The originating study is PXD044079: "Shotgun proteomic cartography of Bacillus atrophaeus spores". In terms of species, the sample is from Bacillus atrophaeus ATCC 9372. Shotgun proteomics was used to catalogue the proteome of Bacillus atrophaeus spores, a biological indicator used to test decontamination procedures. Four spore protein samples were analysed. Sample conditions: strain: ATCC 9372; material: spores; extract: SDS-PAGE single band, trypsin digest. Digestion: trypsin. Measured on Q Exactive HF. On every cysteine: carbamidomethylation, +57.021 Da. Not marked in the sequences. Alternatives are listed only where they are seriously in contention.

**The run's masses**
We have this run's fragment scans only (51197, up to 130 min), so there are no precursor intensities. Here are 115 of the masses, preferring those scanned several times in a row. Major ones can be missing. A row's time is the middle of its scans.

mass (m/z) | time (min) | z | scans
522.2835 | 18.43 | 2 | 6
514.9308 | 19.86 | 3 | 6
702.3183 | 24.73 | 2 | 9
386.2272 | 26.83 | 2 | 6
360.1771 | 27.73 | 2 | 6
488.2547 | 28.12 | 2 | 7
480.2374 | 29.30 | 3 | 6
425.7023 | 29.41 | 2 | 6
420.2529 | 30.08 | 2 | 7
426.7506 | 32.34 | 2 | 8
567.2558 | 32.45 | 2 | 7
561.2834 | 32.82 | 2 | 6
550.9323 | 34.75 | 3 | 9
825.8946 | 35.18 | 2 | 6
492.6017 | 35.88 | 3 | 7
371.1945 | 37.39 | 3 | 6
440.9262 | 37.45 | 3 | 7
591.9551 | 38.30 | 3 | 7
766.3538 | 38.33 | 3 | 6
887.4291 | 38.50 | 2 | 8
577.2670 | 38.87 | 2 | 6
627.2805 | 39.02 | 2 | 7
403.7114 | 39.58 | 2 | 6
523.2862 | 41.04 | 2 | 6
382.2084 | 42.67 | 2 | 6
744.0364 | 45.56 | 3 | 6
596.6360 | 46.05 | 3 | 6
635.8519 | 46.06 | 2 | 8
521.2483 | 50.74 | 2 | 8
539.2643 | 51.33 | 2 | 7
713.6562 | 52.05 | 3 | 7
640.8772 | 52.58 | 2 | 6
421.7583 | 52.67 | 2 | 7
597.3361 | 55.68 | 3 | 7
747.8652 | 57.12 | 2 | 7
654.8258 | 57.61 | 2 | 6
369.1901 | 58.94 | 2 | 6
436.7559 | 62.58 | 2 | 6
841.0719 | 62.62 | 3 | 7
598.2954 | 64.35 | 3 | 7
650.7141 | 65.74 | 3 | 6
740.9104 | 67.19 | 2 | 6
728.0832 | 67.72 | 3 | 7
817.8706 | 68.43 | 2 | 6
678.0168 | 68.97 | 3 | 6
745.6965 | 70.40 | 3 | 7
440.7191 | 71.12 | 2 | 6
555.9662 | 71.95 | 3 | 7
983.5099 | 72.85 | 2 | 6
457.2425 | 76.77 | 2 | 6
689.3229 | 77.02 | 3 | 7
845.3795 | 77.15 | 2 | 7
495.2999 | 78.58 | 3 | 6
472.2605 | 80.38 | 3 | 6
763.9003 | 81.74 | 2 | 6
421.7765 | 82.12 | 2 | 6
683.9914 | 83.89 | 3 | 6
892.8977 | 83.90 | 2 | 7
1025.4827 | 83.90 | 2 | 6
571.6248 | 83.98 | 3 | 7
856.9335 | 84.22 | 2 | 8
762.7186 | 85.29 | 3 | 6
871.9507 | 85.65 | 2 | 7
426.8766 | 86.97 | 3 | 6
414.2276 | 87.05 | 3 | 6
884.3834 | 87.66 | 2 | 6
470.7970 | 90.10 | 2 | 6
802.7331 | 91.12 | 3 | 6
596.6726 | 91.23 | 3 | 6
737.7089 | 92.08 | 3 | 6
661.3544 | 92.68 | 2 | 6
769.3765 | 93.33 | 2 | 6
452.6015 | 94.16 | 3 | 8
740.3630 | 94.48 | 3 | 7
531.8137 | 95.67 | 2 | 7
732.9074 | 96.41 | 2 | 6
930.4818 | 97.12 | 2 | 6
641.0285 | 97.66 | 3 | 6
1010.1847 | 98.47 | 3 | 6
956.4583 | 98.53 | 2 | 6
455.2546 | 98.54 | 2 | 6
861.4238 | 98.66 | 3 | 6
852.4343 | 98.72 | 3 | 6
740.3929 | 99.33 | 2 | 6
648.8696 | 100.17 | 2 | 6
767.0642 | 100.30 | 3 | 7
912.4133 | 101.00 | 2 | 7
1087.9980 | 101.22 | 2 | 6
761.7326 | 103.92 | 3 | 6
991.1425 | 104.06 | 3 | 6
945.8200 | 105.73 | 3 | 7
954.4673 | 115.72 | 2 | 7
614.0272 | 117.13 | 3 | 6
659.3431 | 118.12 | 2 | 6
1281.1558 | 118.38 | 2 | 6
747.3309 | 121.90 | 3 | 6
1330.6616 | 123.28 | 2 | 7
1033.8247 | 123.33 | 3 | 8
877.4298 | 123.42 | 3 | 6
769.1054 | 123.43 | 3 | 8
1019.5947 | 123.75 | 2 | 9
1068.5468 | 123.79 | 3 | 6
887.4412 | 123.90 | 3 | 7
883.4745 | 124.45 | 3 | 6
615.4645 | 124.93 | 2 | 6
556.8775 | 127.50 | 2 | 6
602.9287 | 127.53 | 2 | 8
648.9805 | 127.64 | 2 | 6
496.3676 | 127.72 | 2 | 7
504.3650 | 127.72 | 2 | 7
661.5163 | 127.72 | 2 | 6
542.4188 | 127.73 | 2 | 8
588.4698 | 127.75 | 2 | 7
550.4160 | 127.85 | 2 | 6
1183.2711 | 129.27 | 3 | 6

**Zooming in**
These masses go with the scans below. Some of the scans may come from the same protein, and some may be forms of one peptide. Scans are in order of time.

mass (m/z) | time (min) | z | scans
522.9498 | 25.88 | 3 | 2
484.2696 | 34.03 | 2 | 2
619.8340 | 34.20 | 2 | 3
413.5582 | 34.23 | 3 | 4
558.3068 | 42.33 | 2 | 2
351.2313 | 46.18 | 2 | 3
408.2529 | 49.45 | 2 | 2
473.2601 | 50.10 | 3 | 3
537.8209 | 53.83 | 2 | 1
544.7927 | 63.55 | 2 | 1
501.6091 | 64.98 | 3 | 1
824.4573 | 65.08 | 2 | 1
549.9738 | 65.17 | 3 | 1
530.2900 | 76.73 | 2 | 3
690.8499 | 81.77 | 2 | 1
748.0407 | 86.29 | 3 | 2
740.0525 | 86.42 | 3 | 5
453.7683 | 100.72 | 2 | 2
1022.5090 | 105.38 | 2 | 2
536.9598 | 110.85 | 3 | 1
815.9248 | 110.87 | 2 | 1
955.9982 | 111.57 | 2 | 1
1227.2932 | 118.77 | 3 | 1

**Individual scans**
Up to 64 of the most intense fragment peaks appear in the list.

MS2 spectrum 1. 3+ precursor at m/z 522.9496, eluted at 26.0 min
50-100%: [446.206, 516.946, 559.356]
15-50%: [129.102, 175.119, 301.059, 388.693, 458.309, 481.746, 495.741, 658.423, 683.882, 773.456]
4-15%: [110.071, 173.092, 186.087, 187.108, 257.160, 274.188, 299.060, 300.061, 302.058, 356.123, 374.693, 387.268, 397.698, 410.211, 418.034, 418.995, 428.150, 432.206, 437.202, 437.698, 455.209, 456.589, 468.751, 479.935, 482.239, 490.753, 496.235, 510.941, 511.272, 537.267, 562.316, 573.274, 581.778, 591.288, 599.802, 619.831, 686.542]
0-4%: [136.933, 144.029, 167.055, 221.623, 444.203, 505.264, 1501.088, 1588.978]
What each peak is: 110.07 Imm-H; 173.09 a2; 175.12 y1; 257.16 y2-NH3; 274.19 y2; 387.27 y3; 388.69 b7-H2O 2+; 397.70 b7 2+; 444.20 b4; 446.21 b8-H2O 2+; 455.21 b8 2+; 458.31 y4; 479.94 y13 3+; 495.74 b9-H2O 2+; 496.24 b9-NH3 2+; 516.95 prec-H2O 3+; 559.36 y5; 562.32 y10 2+; 581.78 b11-H2O 2+; 619.83 y11 2+; 658.42 y6; 683.88 y12 2+; 773.46 y7
Possible identities:
* EAKDRGHDVTAIVR (confidence 99%)

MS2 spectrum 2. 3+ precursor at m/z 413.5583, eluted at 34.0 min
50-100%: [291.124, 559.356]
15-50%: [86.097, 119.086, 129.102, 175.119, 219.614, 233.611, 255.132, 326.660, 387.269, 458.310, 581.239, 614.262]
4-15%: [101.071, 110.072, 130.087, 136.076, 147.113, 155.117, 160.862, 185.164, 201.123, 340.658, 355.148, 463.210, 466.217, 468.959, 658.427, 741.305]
Compared with scan 1, this peptide measures about 328.17 Da lighter. Recurring here: that scan's y1, y3, y4, y5 and y6. Shifted by that mass, divided by the ion's charge: that scan's b7 2+ to 233.61 (b4 2+ here), b8 2+ to 291.12 (b5 2+ here).
What each peak is: 86.10 Imm-L/I; 110.07 Imm-H; 175.12 y1; 201.12 int. VT; 233.61 b4 2+; 291.12 b5 2+; 340.66 b6 2+; 387.27 y3; 458.31 y4; 466.22 b4; 559.36 y5; 581.24 b5; 658.43 y6
Possible identities:
* DRGHDVTAIVR (confidence 99%)

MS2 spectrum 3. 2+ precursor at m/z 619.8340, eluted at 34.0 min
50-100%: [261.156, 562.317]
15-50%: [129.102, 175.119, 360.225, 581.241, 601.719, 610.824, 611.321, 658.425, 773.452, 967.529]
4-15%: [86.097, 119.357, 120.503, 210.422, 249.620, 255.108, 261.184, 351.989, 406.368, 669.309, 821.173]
The same neutral mass as scan 2, in a different charge state and at about the same time. Shared peaks include that scan's b5, y1 and y6.
What each peak is: 86.10 Imm-L/I; 175.12 y1; 255.11 b2-NH3; 562.32 y10 2+; 581.24 b5; 610.82 prec-H2O 2+; 611.32 prec-NH3 2+; 658.43 y6; 773.45 y7; 967.53 y9
Possible identities:
* DRGHDVTAIVR (confidence 99%)

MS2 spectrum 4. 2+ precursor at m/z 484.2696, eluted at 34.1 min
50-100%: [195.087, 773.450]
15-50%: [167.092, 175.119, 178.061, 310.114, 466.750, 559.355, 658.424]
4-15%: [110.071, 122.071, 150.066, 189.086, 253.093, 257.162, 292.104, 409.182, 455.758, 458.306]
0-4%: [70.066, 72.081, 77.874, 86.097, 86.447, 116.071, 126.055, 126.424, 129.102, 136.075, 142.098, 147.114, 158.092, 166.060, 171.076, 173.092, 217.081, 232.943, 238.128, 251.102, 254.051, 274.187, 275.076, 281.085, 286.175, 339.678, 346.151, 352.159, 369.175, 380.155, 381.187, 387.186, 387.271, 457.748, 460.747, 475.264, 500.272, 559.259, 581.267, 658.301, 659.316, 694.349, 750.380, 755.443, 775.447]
Against scan 2, this peptide measures about 271.13 Da lighter. Recurring here: scan 2's y1, y3, y4, y5 and y6. Moved by the same mass: that scan's b4 to 195.09 (b2 here), b5 to 310.11 (b3 here).
What each peak is: 72.08 Imm-V; 86.10 Imm-L/I; 110.07 Imm-H; 158.09 y1-NH3; 167.09 a2; 173.09 int. TA; 175.12 y1; 195.09 b2; 253.09 int. HD; 257.16 y2-NH3; 274.19 y2; 286.18 int. TAI; 292.10 b3-H2O; 310.11 b3; 352.16 int. HDV; 381.19 a4; 387.19 int. DVTA; 387.27 y3; 409.18 b4; 455.76 y8 2+; 458.31 y4; 475.26 prec-H2O 2+; 559.36 y5; 581.27 b6; 658.42 y6; 694.35 b7; 755.44 y7-H2O; 773.45 y7
Possible identities:
* GHDVTAIVR (confidence 99%)

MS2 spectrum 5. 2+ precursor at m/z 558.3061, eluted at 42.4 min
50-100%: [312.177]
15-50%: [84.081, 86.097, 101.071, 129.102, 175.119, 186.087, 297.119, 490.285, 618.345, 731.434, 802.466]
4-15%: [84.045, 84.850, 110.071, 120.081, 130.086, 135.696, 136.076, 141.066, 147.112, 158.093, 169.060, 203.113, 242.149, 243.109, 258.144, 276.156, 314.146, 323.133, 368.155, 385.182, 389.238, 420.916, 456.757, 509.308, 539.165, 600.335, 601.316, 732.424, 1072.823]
What each peak is: 84.05 Imm-E-H2O; 84.08 Imm-K-NH3; 86.10 Imm-L/I; 101.07 Imm-Q; 129.10 y1-H2O; 130.09 y1-NH3; 147.11 y1; 158.09 a2; 169.06 b2-NH3; 186.09 b2; 242.15 int. IQ; 243.11 int. NQ; 258.14 y2-H2O; 276.16 y2; 297.12 b3-NH3; 314.15 b3; 368.16 b4-NH3; 385.18 b4; 389.24 y3; 456.76 y8-H2O 2+; 490.29 y4; 600.34 y5-H2O; 601.32 y5-NH3; 618.35 y5; 731.43 y6; 802.47 y7
Possible identities:
* ANQAIQTLEK (confidence 99%)

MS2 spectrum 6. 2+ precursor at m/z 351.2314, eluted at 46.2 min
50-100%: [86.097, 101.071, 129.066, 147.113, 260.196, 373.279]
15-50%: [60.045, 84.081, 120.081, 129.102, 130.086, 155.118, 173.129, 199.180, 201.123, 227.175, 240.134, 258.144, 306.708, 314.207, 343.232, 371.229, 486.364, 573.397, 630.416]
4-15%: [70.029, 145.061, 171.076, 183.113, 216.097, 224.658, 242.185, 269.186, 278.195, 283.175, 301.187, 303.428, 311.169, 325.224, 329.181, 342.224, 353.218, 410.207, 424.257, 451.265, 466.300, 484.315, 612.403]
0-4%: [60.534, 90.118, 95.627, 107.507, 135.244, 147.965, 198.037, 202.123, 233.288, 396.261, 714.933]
What each peak is: 60.05 Imm-S; 84.08 Imm-K-NH3; 86.10 Imm-L/I; 101.07 a2; 129.07 b2; 129.10 y1-H2O; 130.09 y1-NH3; 145.06 int. GS; 147.11 y1; 173.13 int. SL-CO; 183.11 int. SL-H2O; 199.18 int. LI-CO; 201.12 int. SL; 216.10 b3; 227.18 int. LI; 240.13 int. GSL-H2O; 242.19 y2-H2O; 258.14 int. GSL; 260.20 y2; 278.20 y5-H2O 2+; 301.19 a4; 306.71 y6-H2O 2+; 311.17 b4-H2O; 314.21 int. SLI; 329.18 b4; 342.22 prec-H2O 2+; 371.23 int. GSLI; 373.28 y3; 424.26 b5-H2O; 486.36 y4; 573.40 y5; 612.40 y6-H2O; 630.42 y6
Possible identities:
* AGSLILK (confidence 99%)

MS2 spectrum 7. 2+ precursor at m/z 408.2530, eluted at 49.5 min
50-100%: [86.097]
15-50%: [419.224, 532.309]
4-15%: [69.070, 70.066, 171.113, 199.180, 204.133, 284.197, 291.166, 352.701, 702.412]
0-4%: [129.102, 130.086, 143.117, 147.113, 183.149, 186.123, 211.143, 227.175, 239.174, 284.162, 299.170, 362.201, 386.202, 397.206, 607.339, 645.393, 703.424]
What each peak is: 86.10 Imm-L/I; 129.10 y1-H2O; 130.09 y1-NH3; 143.12 a2; 147.11 y1; 171.11 b2; 186.12 y2-H2O; 199.18 int. II-CO; 204.13 y2; 227.18 int. II; 284.20 b3; 291.17 y3; 362.20 y4; 419.22 y5; 532.31 y6; 645.39 y7; 702.41 y8
Possible identities:
* IGIIGASGK (confidence 99%)

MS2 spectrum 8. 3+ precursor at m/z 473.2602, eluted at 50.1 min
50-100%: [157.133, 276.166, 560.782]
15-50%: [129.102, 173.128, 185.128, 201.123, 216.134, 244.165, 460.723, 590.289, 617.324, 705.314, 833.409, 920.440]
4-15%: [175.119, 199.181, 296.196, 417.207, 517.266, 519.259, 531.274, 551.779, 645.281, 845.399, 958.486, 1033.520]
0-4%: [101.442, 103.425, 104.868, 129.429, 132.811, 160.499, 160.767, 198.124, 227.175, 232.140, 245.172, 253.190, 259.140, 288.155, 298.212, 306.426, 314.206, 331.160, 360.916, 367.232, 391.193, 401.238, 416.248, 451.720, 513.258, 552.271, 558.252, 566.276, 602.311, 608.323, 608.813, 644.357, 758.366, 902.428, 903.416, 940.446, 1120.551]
What each peak is: 157.13 a2; 173.13 int. IS-CO; 175.12 y1; 185.13 b2; 198.12 int. SK-H2O; 199.18 int. LI-CO; 201.12 int. IS; 216.13 int. SK; 227.18 int. LI; 259.14 y2-NH3; 276.17 y2; 288.16 int. SIS; 296.20 int. LIS-H2O; 298.21 b3; 314.21 int. LIS; 331.16 int. SKD; 367.23 b4-H2O; 391.19 y3; 401.24 int. ISIS; 416.25 int. SISK; 417.21 y7 2+; 451.72 y8-H2O 2+; 460.72 y8 2+; 517.27 y9 2+; 551.78 y10-H2O 2+; 552.27 y10-NH3 2+; 560.78 y10 2+; 590.29 y5; 608.32 y11-H2O 2+; 608.81 y11-NH3 2+; 617.32 y11 2+; 705.31 y6; 833.41 y7; 902.43 y8-H2O; 903.42 y8-NH3; 920.44 y8; 1033.52 y9; 1120.55 y10
Possible identities:
* ALISISKDAQDTR (confidence 99%)

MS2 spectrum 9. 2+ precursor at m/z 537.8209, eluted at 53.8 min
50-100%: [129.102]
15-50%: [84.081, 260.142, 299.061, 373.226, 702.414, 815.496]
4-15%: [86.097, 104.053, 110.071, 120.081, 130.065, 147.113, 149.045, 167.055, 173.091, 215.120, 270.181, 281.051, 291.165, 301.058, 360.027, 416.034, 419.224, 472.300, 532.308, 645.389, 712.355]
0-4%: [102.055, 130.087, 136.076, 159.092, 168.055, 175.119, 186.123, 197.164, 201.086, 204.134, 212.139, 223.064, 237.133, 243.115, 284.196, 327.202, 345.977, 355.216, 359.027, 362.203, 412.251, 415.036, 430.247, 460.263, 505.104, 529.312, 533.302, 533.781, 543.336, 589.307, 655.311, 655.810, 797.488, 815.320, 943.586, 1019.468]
Against scan 7, this peptide measures about 259.14 Da heavier. The peaks in common include that scan's y1, y2, y3, y4, y5, y6, y7 and y8. Shifted by that mass: that scan's b2 to 430.25 (b4 here), b3 to 543.34 (b5 here).
What each peak is: 84.08 Imm-K-NH3; 86.10 Imm-L/I; 104.05 Imm-M; 129.10 y1-H2O; 130.09 y1-NH3; 147.11 y1; 186.12 y2-H2O; 204.13 y2; 243.12 b2-NH3; 260.14 b2; 284.20 int. IGI; 291.17 y3; 355.22 b3-H2O; 362.20 y4; 373.23 b3; 419.22 y5; 430.25 b4; 472.30 y10 2+; 529.31 prec-NH3 2+; 532.31 y6; 543.34 b5; 645.39 y7; 702.41 y8; 797.49 y9-H2O; 815.50 y9; 943.59 y10
Possible identities:
* MKIGIIGASGK (confidence 99%)

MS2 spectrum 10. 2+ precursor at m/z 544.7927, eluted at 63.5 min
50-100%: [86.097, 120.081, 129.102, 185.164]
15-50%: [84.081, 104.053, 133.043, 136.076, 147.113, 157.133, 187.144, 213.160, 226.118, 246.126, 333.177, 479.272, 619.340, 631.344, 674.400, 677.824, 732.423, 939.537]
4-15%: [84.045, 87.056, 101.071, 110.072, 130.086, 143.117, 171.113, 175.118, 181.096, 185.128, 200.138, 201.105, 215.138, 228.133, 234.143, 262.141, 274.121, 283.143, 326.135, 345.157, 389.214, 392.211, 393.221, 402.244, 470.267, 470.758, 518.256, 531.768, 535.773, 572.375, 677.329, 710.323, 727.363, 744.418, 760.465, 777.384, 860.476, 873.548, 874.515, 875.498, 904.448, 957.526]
What each peak is: 84.05 Imm-E-H2O; 84.08 Imm-K-NH3; 86.10 Imm-L/I; 87.06 Imm-N; 129.10 y1-H2O; 130.09 y1-NH3; 133.04 Imm-C(cam); 147.11 y1; 157.13 a2; 185.13 b2; 345.16 b3; 389.21 y4; 518.26 y5; 631.34 y6; 744.42 y7; 904.45 y8
Possible identities:
* ALCLIEANGK (confidence 95%)
Probably mixed in: MPQINISASK (2+, m/z 544.79): 234.14 y2; 392.21 y4; 619.34 y6; 732.42 y7; 860.48 y8

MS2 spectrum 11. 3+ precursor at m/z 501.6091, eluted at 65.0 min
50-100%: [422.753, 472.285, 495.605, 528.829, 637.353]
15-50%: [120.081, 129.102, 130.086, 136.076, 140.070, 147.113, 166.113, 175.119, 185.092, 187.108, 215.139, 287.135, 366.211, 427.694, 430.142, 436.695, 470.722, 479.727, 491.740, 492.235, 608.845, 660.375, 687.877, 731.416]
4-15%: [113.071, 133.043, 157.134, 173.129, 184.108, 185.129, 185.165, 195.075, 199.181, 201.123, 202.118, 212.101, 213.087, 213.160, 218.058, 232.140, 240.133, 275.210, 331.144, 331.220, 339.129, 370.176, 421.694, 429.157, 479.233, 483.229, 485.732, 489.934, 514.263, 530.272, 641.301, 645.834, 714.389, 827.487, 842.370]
What each peak is: 133.04 Imm-C(cam); 157.13 int. IA-CO; 166.11 y2 2+; 173.13 int. IS-CO; 175.12 y1; 185.13 int. IA; 185.17 int. LV-CO; 201.12 int. IS; 202.12 a2; 212.10 b2-H2O; 213.09 b2-NH3; 213.16 int. LV; 218.06 int. GC; 287.14 b3; 331.14 int. GCL; 331.22 y2; 366.21 y6 2+; 422.75 y7 2+; 429.16 b4-H2O; 430.14 b4-NH3; 472.29 y8 2+; 495.61 prec-H2O 3+; 528.83 y9 2+; 530.27 y4-NH3; 608.85 y10 2+; 637.35 y11 2+; 641.30 b6-H2O; 660.38 y5; 687.88 y12 2+; 714.39 y6-NH3; 731.42 y6
Possible identities:
* QTGCLVIAISERR (confidence 99%)

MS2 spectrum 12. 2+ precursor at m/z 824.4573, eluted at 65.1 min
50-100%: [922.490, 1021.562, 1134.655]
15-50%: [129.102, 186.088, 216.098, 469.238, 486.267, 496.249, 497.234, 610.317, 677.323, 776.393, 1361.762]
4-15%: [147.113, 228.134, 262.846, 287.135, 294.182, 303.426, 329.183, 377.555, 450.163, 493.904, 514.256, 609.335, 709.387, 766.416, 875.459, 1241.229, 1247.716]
What each peak is: 129.10 y1-H2O; 147.11 y1; 186.09 b2; 216.10 int. NT; 228.13 int. GGL; 287.14 b3; 329.18 int. TGGL; 450.16 int. GYND; 486.27 a6; 496.25 b6-H2O; 497.23 b6-NH3; 514.26 b6; 609.34 b7-H2O; 610.32 b7-NH3; 709.39 b8-NH3; 766.42 y6; 922.49 y8; 1021.56 y9; 1134.66 y10; 1247.72 y11; 1361.76 y13
Possible identities:
* ANTGGLIVVGYNDKVK (confidence 99%)

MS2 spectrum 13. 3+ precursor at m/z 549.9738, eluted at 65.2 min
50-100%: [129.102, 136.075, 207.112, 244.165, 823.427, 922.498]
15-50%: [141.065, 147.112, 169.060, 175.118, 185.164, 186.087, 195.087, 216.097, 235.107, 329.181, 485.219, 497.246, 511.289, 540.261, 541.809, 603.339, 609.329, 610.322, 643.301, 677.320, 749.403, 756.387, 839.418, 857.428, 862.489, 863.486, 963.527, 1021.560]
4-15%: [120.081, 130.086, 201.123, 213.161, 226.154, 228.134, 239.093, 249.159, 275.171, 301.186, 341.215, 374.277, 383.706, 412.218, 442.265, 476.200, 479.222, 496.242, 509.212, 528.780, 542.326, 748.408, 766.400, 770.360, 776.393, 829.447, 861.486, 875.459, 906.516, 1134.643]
The same neutral mass as scan 12, at another charge and at about the same time. The peaks in common include that scan's b2, y1, y6, y8, y9 and y10.
What each peak is: 129.10 y1-H2O; 130.09 y1-NH3; 136.08 Imm-Y; 147.11 y1; 169.06 b2-NH3; 186.09 b2; 216.10 int. TGG; 228.13 int. GGL; 329.18 int. TGGL; 341.22 int. GGLI; 374.28 y3; 383.71 y6 2+; 412.22 y7 2+; 496.24 b6-H2O; 511.29 y9 2+; 603.34 y5; 609.33 b7-H2O; 610.32 b7-NH3; 748.41 y6-H2O; 766.40 y6; 823.43 y7; 922.50 y8; 1021.56 y9; 1134.64 y10
Possible identities:
* ANTGGLIVVGYNDKVK (confidence 99%)
Probably mixed in: HGMGFILTPK (2+, m/z 550.80): 195.09 b2; 244.17 y2; 643.30 b6; 756.39 b7; 857.43 b8; 963.53 y9

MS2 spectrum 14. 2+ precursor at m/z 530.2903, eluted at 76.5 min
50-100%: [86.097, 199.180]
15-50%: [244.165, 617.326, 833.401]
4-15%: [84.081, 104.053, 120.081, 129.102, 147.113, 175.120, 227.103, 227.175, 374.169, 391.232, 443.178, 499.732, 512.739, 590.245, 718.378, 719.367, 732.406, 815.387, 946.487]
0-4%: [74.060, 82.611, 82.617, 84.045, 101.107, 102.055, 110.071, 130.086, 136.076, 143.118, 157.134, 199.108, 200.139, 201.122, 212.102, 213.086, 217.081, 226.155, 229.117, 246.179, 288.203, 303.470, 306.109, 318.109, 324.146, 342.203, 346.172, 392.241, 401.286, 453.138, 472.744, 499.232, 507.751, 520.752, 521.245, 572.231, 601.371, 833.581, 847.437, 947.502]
What each peak is: 74.06 Imm-T; 84.05 Imm-E-H2O; 84.08 Imm-K-NH3; 86.10 Imm-L/I; 101.11 Imm-K; 102.06 Imm-E; 120.08 Imm-F; 129.10 y1-H2O; 130.09 y1-NH3; 147.11 y1; 199.11 int. TP; 199.18 a2; 201.12 int. ID-CO; 217.08 int. DT; 226.16 y2-H2O; 227.10 int. PE; 227.18 b2; 229.12 int. ID; 244.17 y2; 342.20 b3; 374.17 int. PEF; 391.23 y3; 443.18 int. DTPE; 617.33 y5; 718.38 y6; 815.39 y7-H2O; 833.40 y7; 946.49 y8
Possible identities:
* LIDTPEFPK (confidence 99%)

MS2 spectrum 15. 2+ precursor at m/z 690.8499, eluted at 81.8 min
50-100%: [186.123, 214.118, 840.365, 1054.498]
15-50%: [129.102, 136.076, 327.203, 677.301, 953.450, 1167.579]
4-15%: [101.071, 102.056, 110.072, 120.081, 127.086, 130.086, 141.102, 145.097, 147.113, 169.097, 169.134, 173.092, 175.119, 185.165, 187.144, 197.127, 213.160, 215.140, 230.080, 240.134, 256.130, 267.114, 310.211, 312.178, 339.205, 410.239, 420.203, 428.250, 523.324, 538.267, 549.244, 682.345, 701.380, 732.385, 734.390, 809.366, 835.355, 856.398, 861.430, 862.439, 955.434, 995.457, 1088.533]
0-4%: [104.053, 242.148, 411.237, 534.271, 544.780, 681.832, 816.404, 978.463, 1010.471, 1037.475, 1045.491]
What each peak is: 101.07 Imm-Q; 102.06 Imm-E; 104.05 Imm-M; 136.08 Imm-Y; 175.12 y1; 185.17 int. VI-CO; 186.12 a2; 187.14 int. IT-CO; 197.13 int. IT-H2O; 213.16 int. VI; 214.12 b2; 215.14 int. IT; 327.20 b3; 410.24 b4-H2O; 420.20 y3; 428.25 b4; 523.32 b5-H2O; 549.24 y4; 677.30 y5; 840.37 y6; 953.45 y7; 1037.48 y8-NH3; 1054.50 y8; 1167.58 y9
Possible identities:
* NVITLYQENMR (confidence 99%)

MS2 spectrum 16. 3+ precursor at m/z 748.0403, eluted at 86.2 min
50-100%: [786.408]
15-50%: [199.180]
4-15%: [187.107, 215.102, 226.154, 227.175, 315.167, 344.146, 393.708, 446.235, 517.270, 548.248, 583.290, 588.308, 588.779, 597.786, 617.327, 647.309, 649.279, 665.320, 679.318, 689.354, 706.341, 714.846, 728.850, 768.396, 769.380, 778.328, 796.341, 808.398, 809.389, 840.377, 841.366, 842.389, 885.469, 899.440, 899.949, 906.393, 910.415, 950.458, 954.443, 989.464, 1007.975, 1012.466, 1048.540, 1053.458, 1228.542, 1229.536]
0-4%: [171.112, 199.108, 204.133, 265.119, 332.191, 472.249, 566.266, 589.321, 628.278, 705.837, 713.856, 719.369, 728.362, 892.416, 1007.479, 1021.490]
What each peak is: 171.11 int. TP-CO; 187.11 y2-NH3; 199.11 int. TP; 199.18 a2; 204.13 y2; 226.15 int. PK; 227.18 b2; 315.17 y3-NH3; 332.19 y3; 393.71 y8 2+; 446.24 y4; 517.27 y5; 588.31 y6; 588.78 b10-H2O 2+; 597.79 b10 2+; 665.32 y12 2+; 679.32 b11 2+; 689.35 y7; 713.86 y13 2+; 728.85 b12 2+; 768.40 y8-H2O; 769.38 y8-NH3; 786.41 y8; 885.47 y9; 1048.54 y10
Possible identities:
* LIDTPEFPKEYVPTAANQGK + an aluminium ion in place of three protons (+23.958 Da) (site open) (confidence 90%)

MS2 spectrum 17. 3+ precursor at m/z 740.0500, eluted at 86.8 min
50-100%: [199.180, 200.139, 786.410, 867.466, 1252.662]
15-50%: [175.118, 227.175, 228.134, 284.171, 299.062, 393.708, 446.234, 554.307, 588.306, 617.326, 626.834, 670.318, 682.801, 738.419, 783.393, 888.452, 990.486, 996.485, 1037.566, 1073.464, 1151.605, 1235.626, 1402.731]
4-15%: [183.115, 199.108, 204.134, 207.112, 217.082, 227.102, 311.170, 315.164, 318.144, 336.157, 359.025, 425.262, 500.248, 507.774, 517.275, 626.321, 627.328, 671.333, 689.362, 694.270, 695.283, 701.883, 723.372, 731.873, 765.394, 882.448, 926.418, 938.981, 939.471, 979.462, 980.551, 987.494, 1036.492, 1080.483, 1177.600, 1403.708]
Against scan 16, the neutral mass is about 23.97 Da lighter. Shared peaks include scan 16's b2, y2, y4, y5, y6, y7, y8 and y8 2+. Shifted by that mass, divided by the ion's charge: scan 16's y13 2+ to 701.88.
What each peak is: 199.11 int. TP; 199.18 a2; 204.13 y2; 217.08 int. DT; 227.10 int. PE; 227.18 b2; 315.16 y3-NH3; 393.71 y8 2+; 446.23 y4; 500.25 y5-NH3; 517.28 y5; 588.31 y6; 617.33 int. PKEYV; 626.32 y17 3+; 689.36 y7; 701.88 y13 2+; 765.39 b13 2+; 786.41 y8; 867.47 y9-H2O; 888.45 y16 2+; 938.98 y17 2+; 987.49 y18-H2O 2+; 996.49 y18 2+; 1177.60 y11; 1402.73 y13
Possible identities:
* LIDTPEFPKEYVPTAANQGK (confidence 99%)

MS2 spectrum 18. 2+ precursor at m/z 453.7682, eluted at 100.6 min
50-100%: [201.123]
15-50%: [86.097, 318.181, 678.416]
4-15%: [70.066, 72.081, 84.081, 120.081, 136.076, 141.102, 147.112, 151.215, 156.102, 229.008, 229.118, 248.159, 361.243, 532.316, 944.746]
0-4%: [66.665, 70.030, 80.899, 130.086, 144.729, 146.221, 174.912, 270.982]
What each peak is: 84.08 Imm-K-NH3; 86.10 Imm-L/I; 120.08 Imm-F; 130.09 y1-NH3; 147.11 y1; 201.12 a2; 229.12 b2; 248.16 y2; 318.18 int. IGF; 361.24 y3; 678.42 y6
Possible identities:
* DIGFILTK (confidence 98%)

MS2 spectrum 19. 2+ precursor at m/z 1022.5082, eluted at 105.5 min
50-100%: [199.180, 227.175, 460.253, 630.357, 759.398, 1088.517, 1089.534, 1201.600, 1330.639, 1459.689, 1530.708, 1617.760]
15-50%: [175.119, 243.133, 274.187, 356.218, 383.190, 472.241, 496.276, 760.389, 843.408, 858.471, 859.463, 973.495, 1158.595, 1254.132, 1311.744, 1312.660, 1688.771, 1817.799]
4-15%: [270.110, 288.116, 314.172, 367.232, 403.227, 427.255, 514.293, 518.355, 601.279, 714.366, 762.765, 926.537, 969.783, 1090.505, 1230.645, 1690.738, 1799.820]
What each peak is: 175.12 y1; 199.18 a2; 227.18 b2; 243.13 int. IE; 270.11 int. EAS-H2O; 274.19 y2; 288.12 int. EAS; 314.17 int. IEA; 356.22 b3; 403.23 y3; 427.26 b4; 460.25 y4; 496.28 b5-H2O; 514.29 b5; 630.36 y6; 714.37 b7; 759.40 y7; 843.41 b8; 858.47 y8; 973.50 y9; 1088.52 y10; 1201.60 y11; 1330.64 y12; 1459.69 y13; 1530.71 y14; 1617.76 y15; 1799.82 y17-H2O
Possible identities:
* IIEASAEELDDVEGIGEVR (confidence 99%)

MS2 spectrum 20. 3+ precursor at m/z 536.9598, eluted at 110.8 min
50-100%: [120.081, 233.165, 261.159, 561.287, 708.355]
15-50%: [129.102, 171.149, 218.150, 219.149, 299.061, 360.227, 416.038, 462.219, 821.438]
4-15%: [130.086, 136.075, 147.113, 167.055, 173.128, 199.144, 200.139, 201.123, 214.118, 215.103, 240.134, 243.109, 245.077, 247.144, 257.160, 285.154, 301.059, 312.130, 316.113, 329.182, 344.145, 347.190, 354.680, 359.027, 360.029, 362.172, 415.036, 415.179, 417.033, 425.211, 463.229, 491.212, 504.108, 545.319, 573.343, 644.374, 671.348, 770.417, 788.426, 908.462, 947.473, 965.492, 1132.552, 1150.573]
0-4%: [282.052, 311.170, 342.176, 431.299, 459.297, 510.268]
What each peak is: 120.08 Imm-F; 129.10 y1-H2O; 130.09 y1-NH3; 147.11 y1; 171.15 int. VV-CO; 199.14 int. VV; 200.14 y2-H2O; 201.12 y2-NH3; 214.12 int. VGG; 215.10 int. VD; 218.15 y2; 219.15 int. FV-CO; 233.17 a2; 243.11 int. GGAG; 245.08 int. DE; 247.14 int. FV; 261.16 b2; 285.15 int. VGGA; 316.11 int. DEA; 329.18 y3-H2O; 344.15 int. VDE; 347.19 y3; 354.68 y6 2+; 360.23 b3; 362.17 int. FVD; 415.18 int. VDEA; 431.30 a4; 459.30 b4; 462.22 y4; 491.21 int. FVDE; 561.29 y5; 573.34 b6; 644.37 b7; 708.36 y6; 770.42 b9-H2O; 788.43 b9; 821.44 y7; 908.46 y8; 947.47 y9-H2O; 965.49 y9; 1132.55 y12-H2O; 1150.57 y12
Possible identities:
* LFVVGGAGSLFVDEAK (confidence 99%)

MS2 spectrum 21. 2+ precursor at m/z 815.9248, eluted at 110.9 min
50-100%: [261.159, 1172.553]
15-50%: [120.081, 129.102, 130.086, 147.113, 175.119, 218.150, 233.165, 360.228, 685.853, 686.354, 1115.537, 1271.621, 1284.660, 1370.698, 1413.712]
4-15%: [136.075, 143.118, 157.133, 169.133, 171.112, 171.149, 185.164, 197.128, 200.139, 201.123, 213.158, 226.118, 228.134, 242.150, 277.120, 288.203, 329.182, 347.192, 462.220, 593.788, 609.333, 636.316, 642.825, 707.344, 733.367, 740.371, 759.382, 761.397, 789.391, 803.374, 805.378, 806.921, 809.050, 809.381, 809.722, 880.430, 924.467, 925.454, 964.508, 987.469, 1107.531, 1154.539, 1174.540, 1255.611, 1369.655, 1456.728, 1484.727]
Relative to scan 20, the neutral mass is about 21.98 Da heavier. Shared peaks include that scan's b2, b3, y1, y2 and y3. Moved by the same mass: scan 20's y9 to 987.47, y12 to 1172.55.
What each peak is: 120.08 Imm-F; 129.10 y1-H2O; 130.09 y1-NH3; 147.11 y1; 200.14 y2-H2O; 201.12 y2-NH3; 218.15 y2; 233.17 a2; 261.16 b2; 329.18 y3-H2O; 347.19 y3; 360.23 b3; 636.32 y13 2+; 685.85 y14 2+; 686.35 y14 2+ 13C; 759.38 y15 2+; 806.92 prec-H2O 2+; 987.47 y9; 1115.54 y11; 1154.54 y12-H2O; 1172.55 y12; 1271.62 y13; 1284.66 b13; 1370.70 y14; 1413.71 b14; 1484.73 b15
Possible identities:
* LFVVGGAGSLFVDEAK with a sodium ion in place of a proton (+21.982 Da) (unlocalised) (confidence 90%)

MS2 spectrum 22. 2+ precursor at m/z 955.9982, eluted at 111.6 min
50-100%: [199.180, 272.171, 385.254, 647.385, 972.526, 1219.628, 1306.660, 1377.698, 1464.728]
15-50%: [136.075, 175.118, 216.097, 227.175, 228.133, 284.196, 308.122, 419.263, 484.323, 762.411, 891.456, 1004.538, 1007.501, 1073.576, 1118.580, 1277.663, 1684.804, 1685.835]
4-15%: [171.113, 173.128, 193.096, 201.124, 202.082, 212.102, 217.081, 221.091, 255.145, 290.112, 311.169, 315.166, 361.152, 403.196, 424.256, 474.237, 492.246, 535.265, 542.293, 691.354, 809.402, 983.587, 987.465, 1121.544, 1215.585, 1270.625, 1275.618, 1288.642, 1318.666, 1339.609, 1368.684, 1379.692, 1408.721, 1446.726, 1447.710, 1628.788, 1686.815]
What each peak is: 136.08 Imm-Y; 171.11 int. LG; 175.12 y1; 193.10 int. GY-CO; 199.18 a2; 216.10 int. TN; 221.09 int. GY; 227.18 b2; 228.13 int. NL; 255.15 y2-NH3; 272.17 y2; 284.20 b3; 290.11 int. GYS-H2O; 308.12 int. GYS; 385.25 y3; 484.32 y4; 647.39 y5; 762.41 y6; 891.46 y7; 1004.54 y8; 1118.58 y9; 1219.63 y10; 1288.64 y11-H2O; 1306.66 y11; 1377.70 y12; 1446.73 y13-H2O; 1447.71 y13-NH3; 1464.73 y13; 1684.80 y15
Possible identities:
* LLGYSASTNLEDYVLPR (confidence 99%)
Probably mixed in: SIDTSMGFTPLAGVAMGTR (2+, m/z 956.47): 201.12 b2; 535.27 y5; 691.35 y7; 972.53 y10; 1073.58 y11; 1277.66 y13

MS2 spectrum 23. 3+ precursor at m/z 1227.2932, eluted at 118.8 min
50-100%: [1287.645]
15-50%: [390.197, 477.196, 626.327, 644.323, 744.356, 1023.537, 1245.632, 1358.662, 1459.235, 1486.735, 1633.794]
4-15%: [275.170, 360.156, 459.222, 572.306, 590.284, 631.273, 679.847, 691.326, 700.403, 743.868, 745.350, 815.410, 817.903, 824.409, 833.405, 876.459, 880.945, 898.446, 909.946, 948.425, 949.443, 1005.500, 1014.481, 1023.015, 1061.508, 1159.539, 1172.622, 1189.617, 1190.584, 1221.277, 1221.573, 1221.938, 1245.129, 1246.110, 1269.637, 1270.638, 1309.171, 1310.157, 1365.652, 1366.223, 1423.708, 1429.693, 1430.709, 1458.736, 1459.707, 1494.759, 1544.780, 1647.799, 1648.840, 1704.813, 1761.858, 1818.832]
What each peak is: 275.17 y3; 360.16 int. PFD; 390.20 y4; 459.22 int. PFDV; 477.20 b4; 572.31 int. PFDVI; 590.28 b5; 626.33 y6; 644.32 y12 2+; 679.85 y13 2+; 691.33 b6; 743.87 y15 2+; 744.36 b7-H2O; 815.41 b15-H2O 2+; 824.41 b15 2+; 833.41 b8; 876.46 y8; 880.95 b16 2+; 909.95 y18 2+; 948.43 b9; 1005.50 y9; 1023.02 b19 2+; 1061.51 b10; 1189.62 b11; 1190.58 y11; 1245.13 y24 2+; 1245.63 y24 2+ 13C; 1269.64 b12-NH3; 1270.64 y12-NH3; 1287.65 y12; 1309.17 y25 2+; 1358.66 y13; 1429.69 y14; 1430.71 y14 13C; 1458.74 y28 2+; 1459.24 y28 2+ 13C; 1486.74 y15; 1544.78 y30 2+; 1633.79 y16; 1647.80 b15; 1704.81 y17
Possible identities:
* DVFDLTAADIKPFDVIVNAFGAAPGQEHLHVDAGK with an M+2 precursor (confidence 98%)

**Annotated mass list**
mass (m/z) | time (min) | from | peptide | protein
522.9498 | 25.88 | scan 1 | EAKDRGHDVTAIVR | Oxidoreductase (A0ABM5M227)
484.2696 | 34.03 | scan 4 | GHDVTAIVR | Oxidoreductase (A0ABM5M227)
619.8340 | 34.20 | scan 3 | DRGHDVTAIVR | Oxidoreductase (A0ABM5M227)
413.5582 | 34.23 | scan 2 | DRGHDVTAIVR | Oxidoreductase (A0ABM5M227)
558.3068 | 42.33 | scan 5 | ANQAIQTLEK | disA
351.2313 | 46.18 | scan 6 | AGSLILK | Oxidoreductase (A0ABM5M227)
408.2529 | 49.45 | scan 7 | IGIIGASGK | Oxidoreductase (A0ABM5M227)
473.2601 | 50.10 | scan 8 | ALISISKDAQDTR | Oxidoreductase (A0ABM5M227)
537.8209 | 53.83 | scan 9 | MKIGIIGASGK | Oxidoreductase (A0ABM5M227)
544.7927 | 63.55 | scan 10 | ALCLIEANGK | Spore outer coat protein (A0ABN3ZBU1)
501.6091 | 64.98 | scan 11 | QTGCLVIAISERR | disA
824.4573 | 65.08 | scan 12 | ANTGGLIVVGYNDKVK | disA
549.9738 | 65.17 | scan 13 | ANTGGLIVVGYNDKVK | disA
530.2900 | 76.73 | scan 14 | LIDTPEFPK | Oxidoreductase (A0ABM5M227)
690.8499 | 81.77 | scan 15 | NVITLYQENMR | disA
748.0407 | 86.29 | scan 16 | LIDTPEFPKEYVPTAANQGK, carrying an aluminium ion in place of three protons (+23.958 Da) at an undetermined site | Oxidoreductase (A0ABM5M227)
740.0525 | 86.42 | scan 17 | LIDTPEFPKEYVPTAANQGK | Oxidoreductase (A0ABM5M227)
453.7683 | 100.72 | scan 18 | DIGFILTK | disA
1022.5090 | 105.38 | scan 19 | IIEASAEELDDVEGIGEVR | disA
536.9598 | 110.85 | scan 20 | LFVVGGAGSLFVDEAK | Oxidoreductase (A0ABM5M227)
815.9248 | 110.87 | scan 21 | LFVVGGAGSLFVDEAK with a sodium ion in place of a proton (+21.982 Da); the site is not settled | Oxidoreductase (A0ABM5M227)
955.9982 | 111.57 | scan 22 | LLGYSASTNLEDYVLPR | disA
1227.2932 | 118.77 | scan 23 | DVFDLTAADIKPFDVIVNAFGAAPGQEHLHVDAGK with an M+2 precursor | Oxidoreductase (A0ABM5M227)

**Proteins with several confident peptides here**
- Scans 1, 2, 3, 4, 6, 7, 8, 9, 14, 16, 17, 20, 21 and 23: 11 peptides of Oxidoreductase (BATR1942_16265, A0ABM5M227). These scans cover residues 1-32, 48-111 and 115-134 of its 213 residues.
- Scans 5, 11, 12, 13, 15, 18, 19 and 22: 7 peptides of DNA integrity scanning protein DisA (disA, A0ABN3ZKN8). These scans cover residues 37-52, 120-143, 148-165, 276-292 and 321-339 of its 360 residues.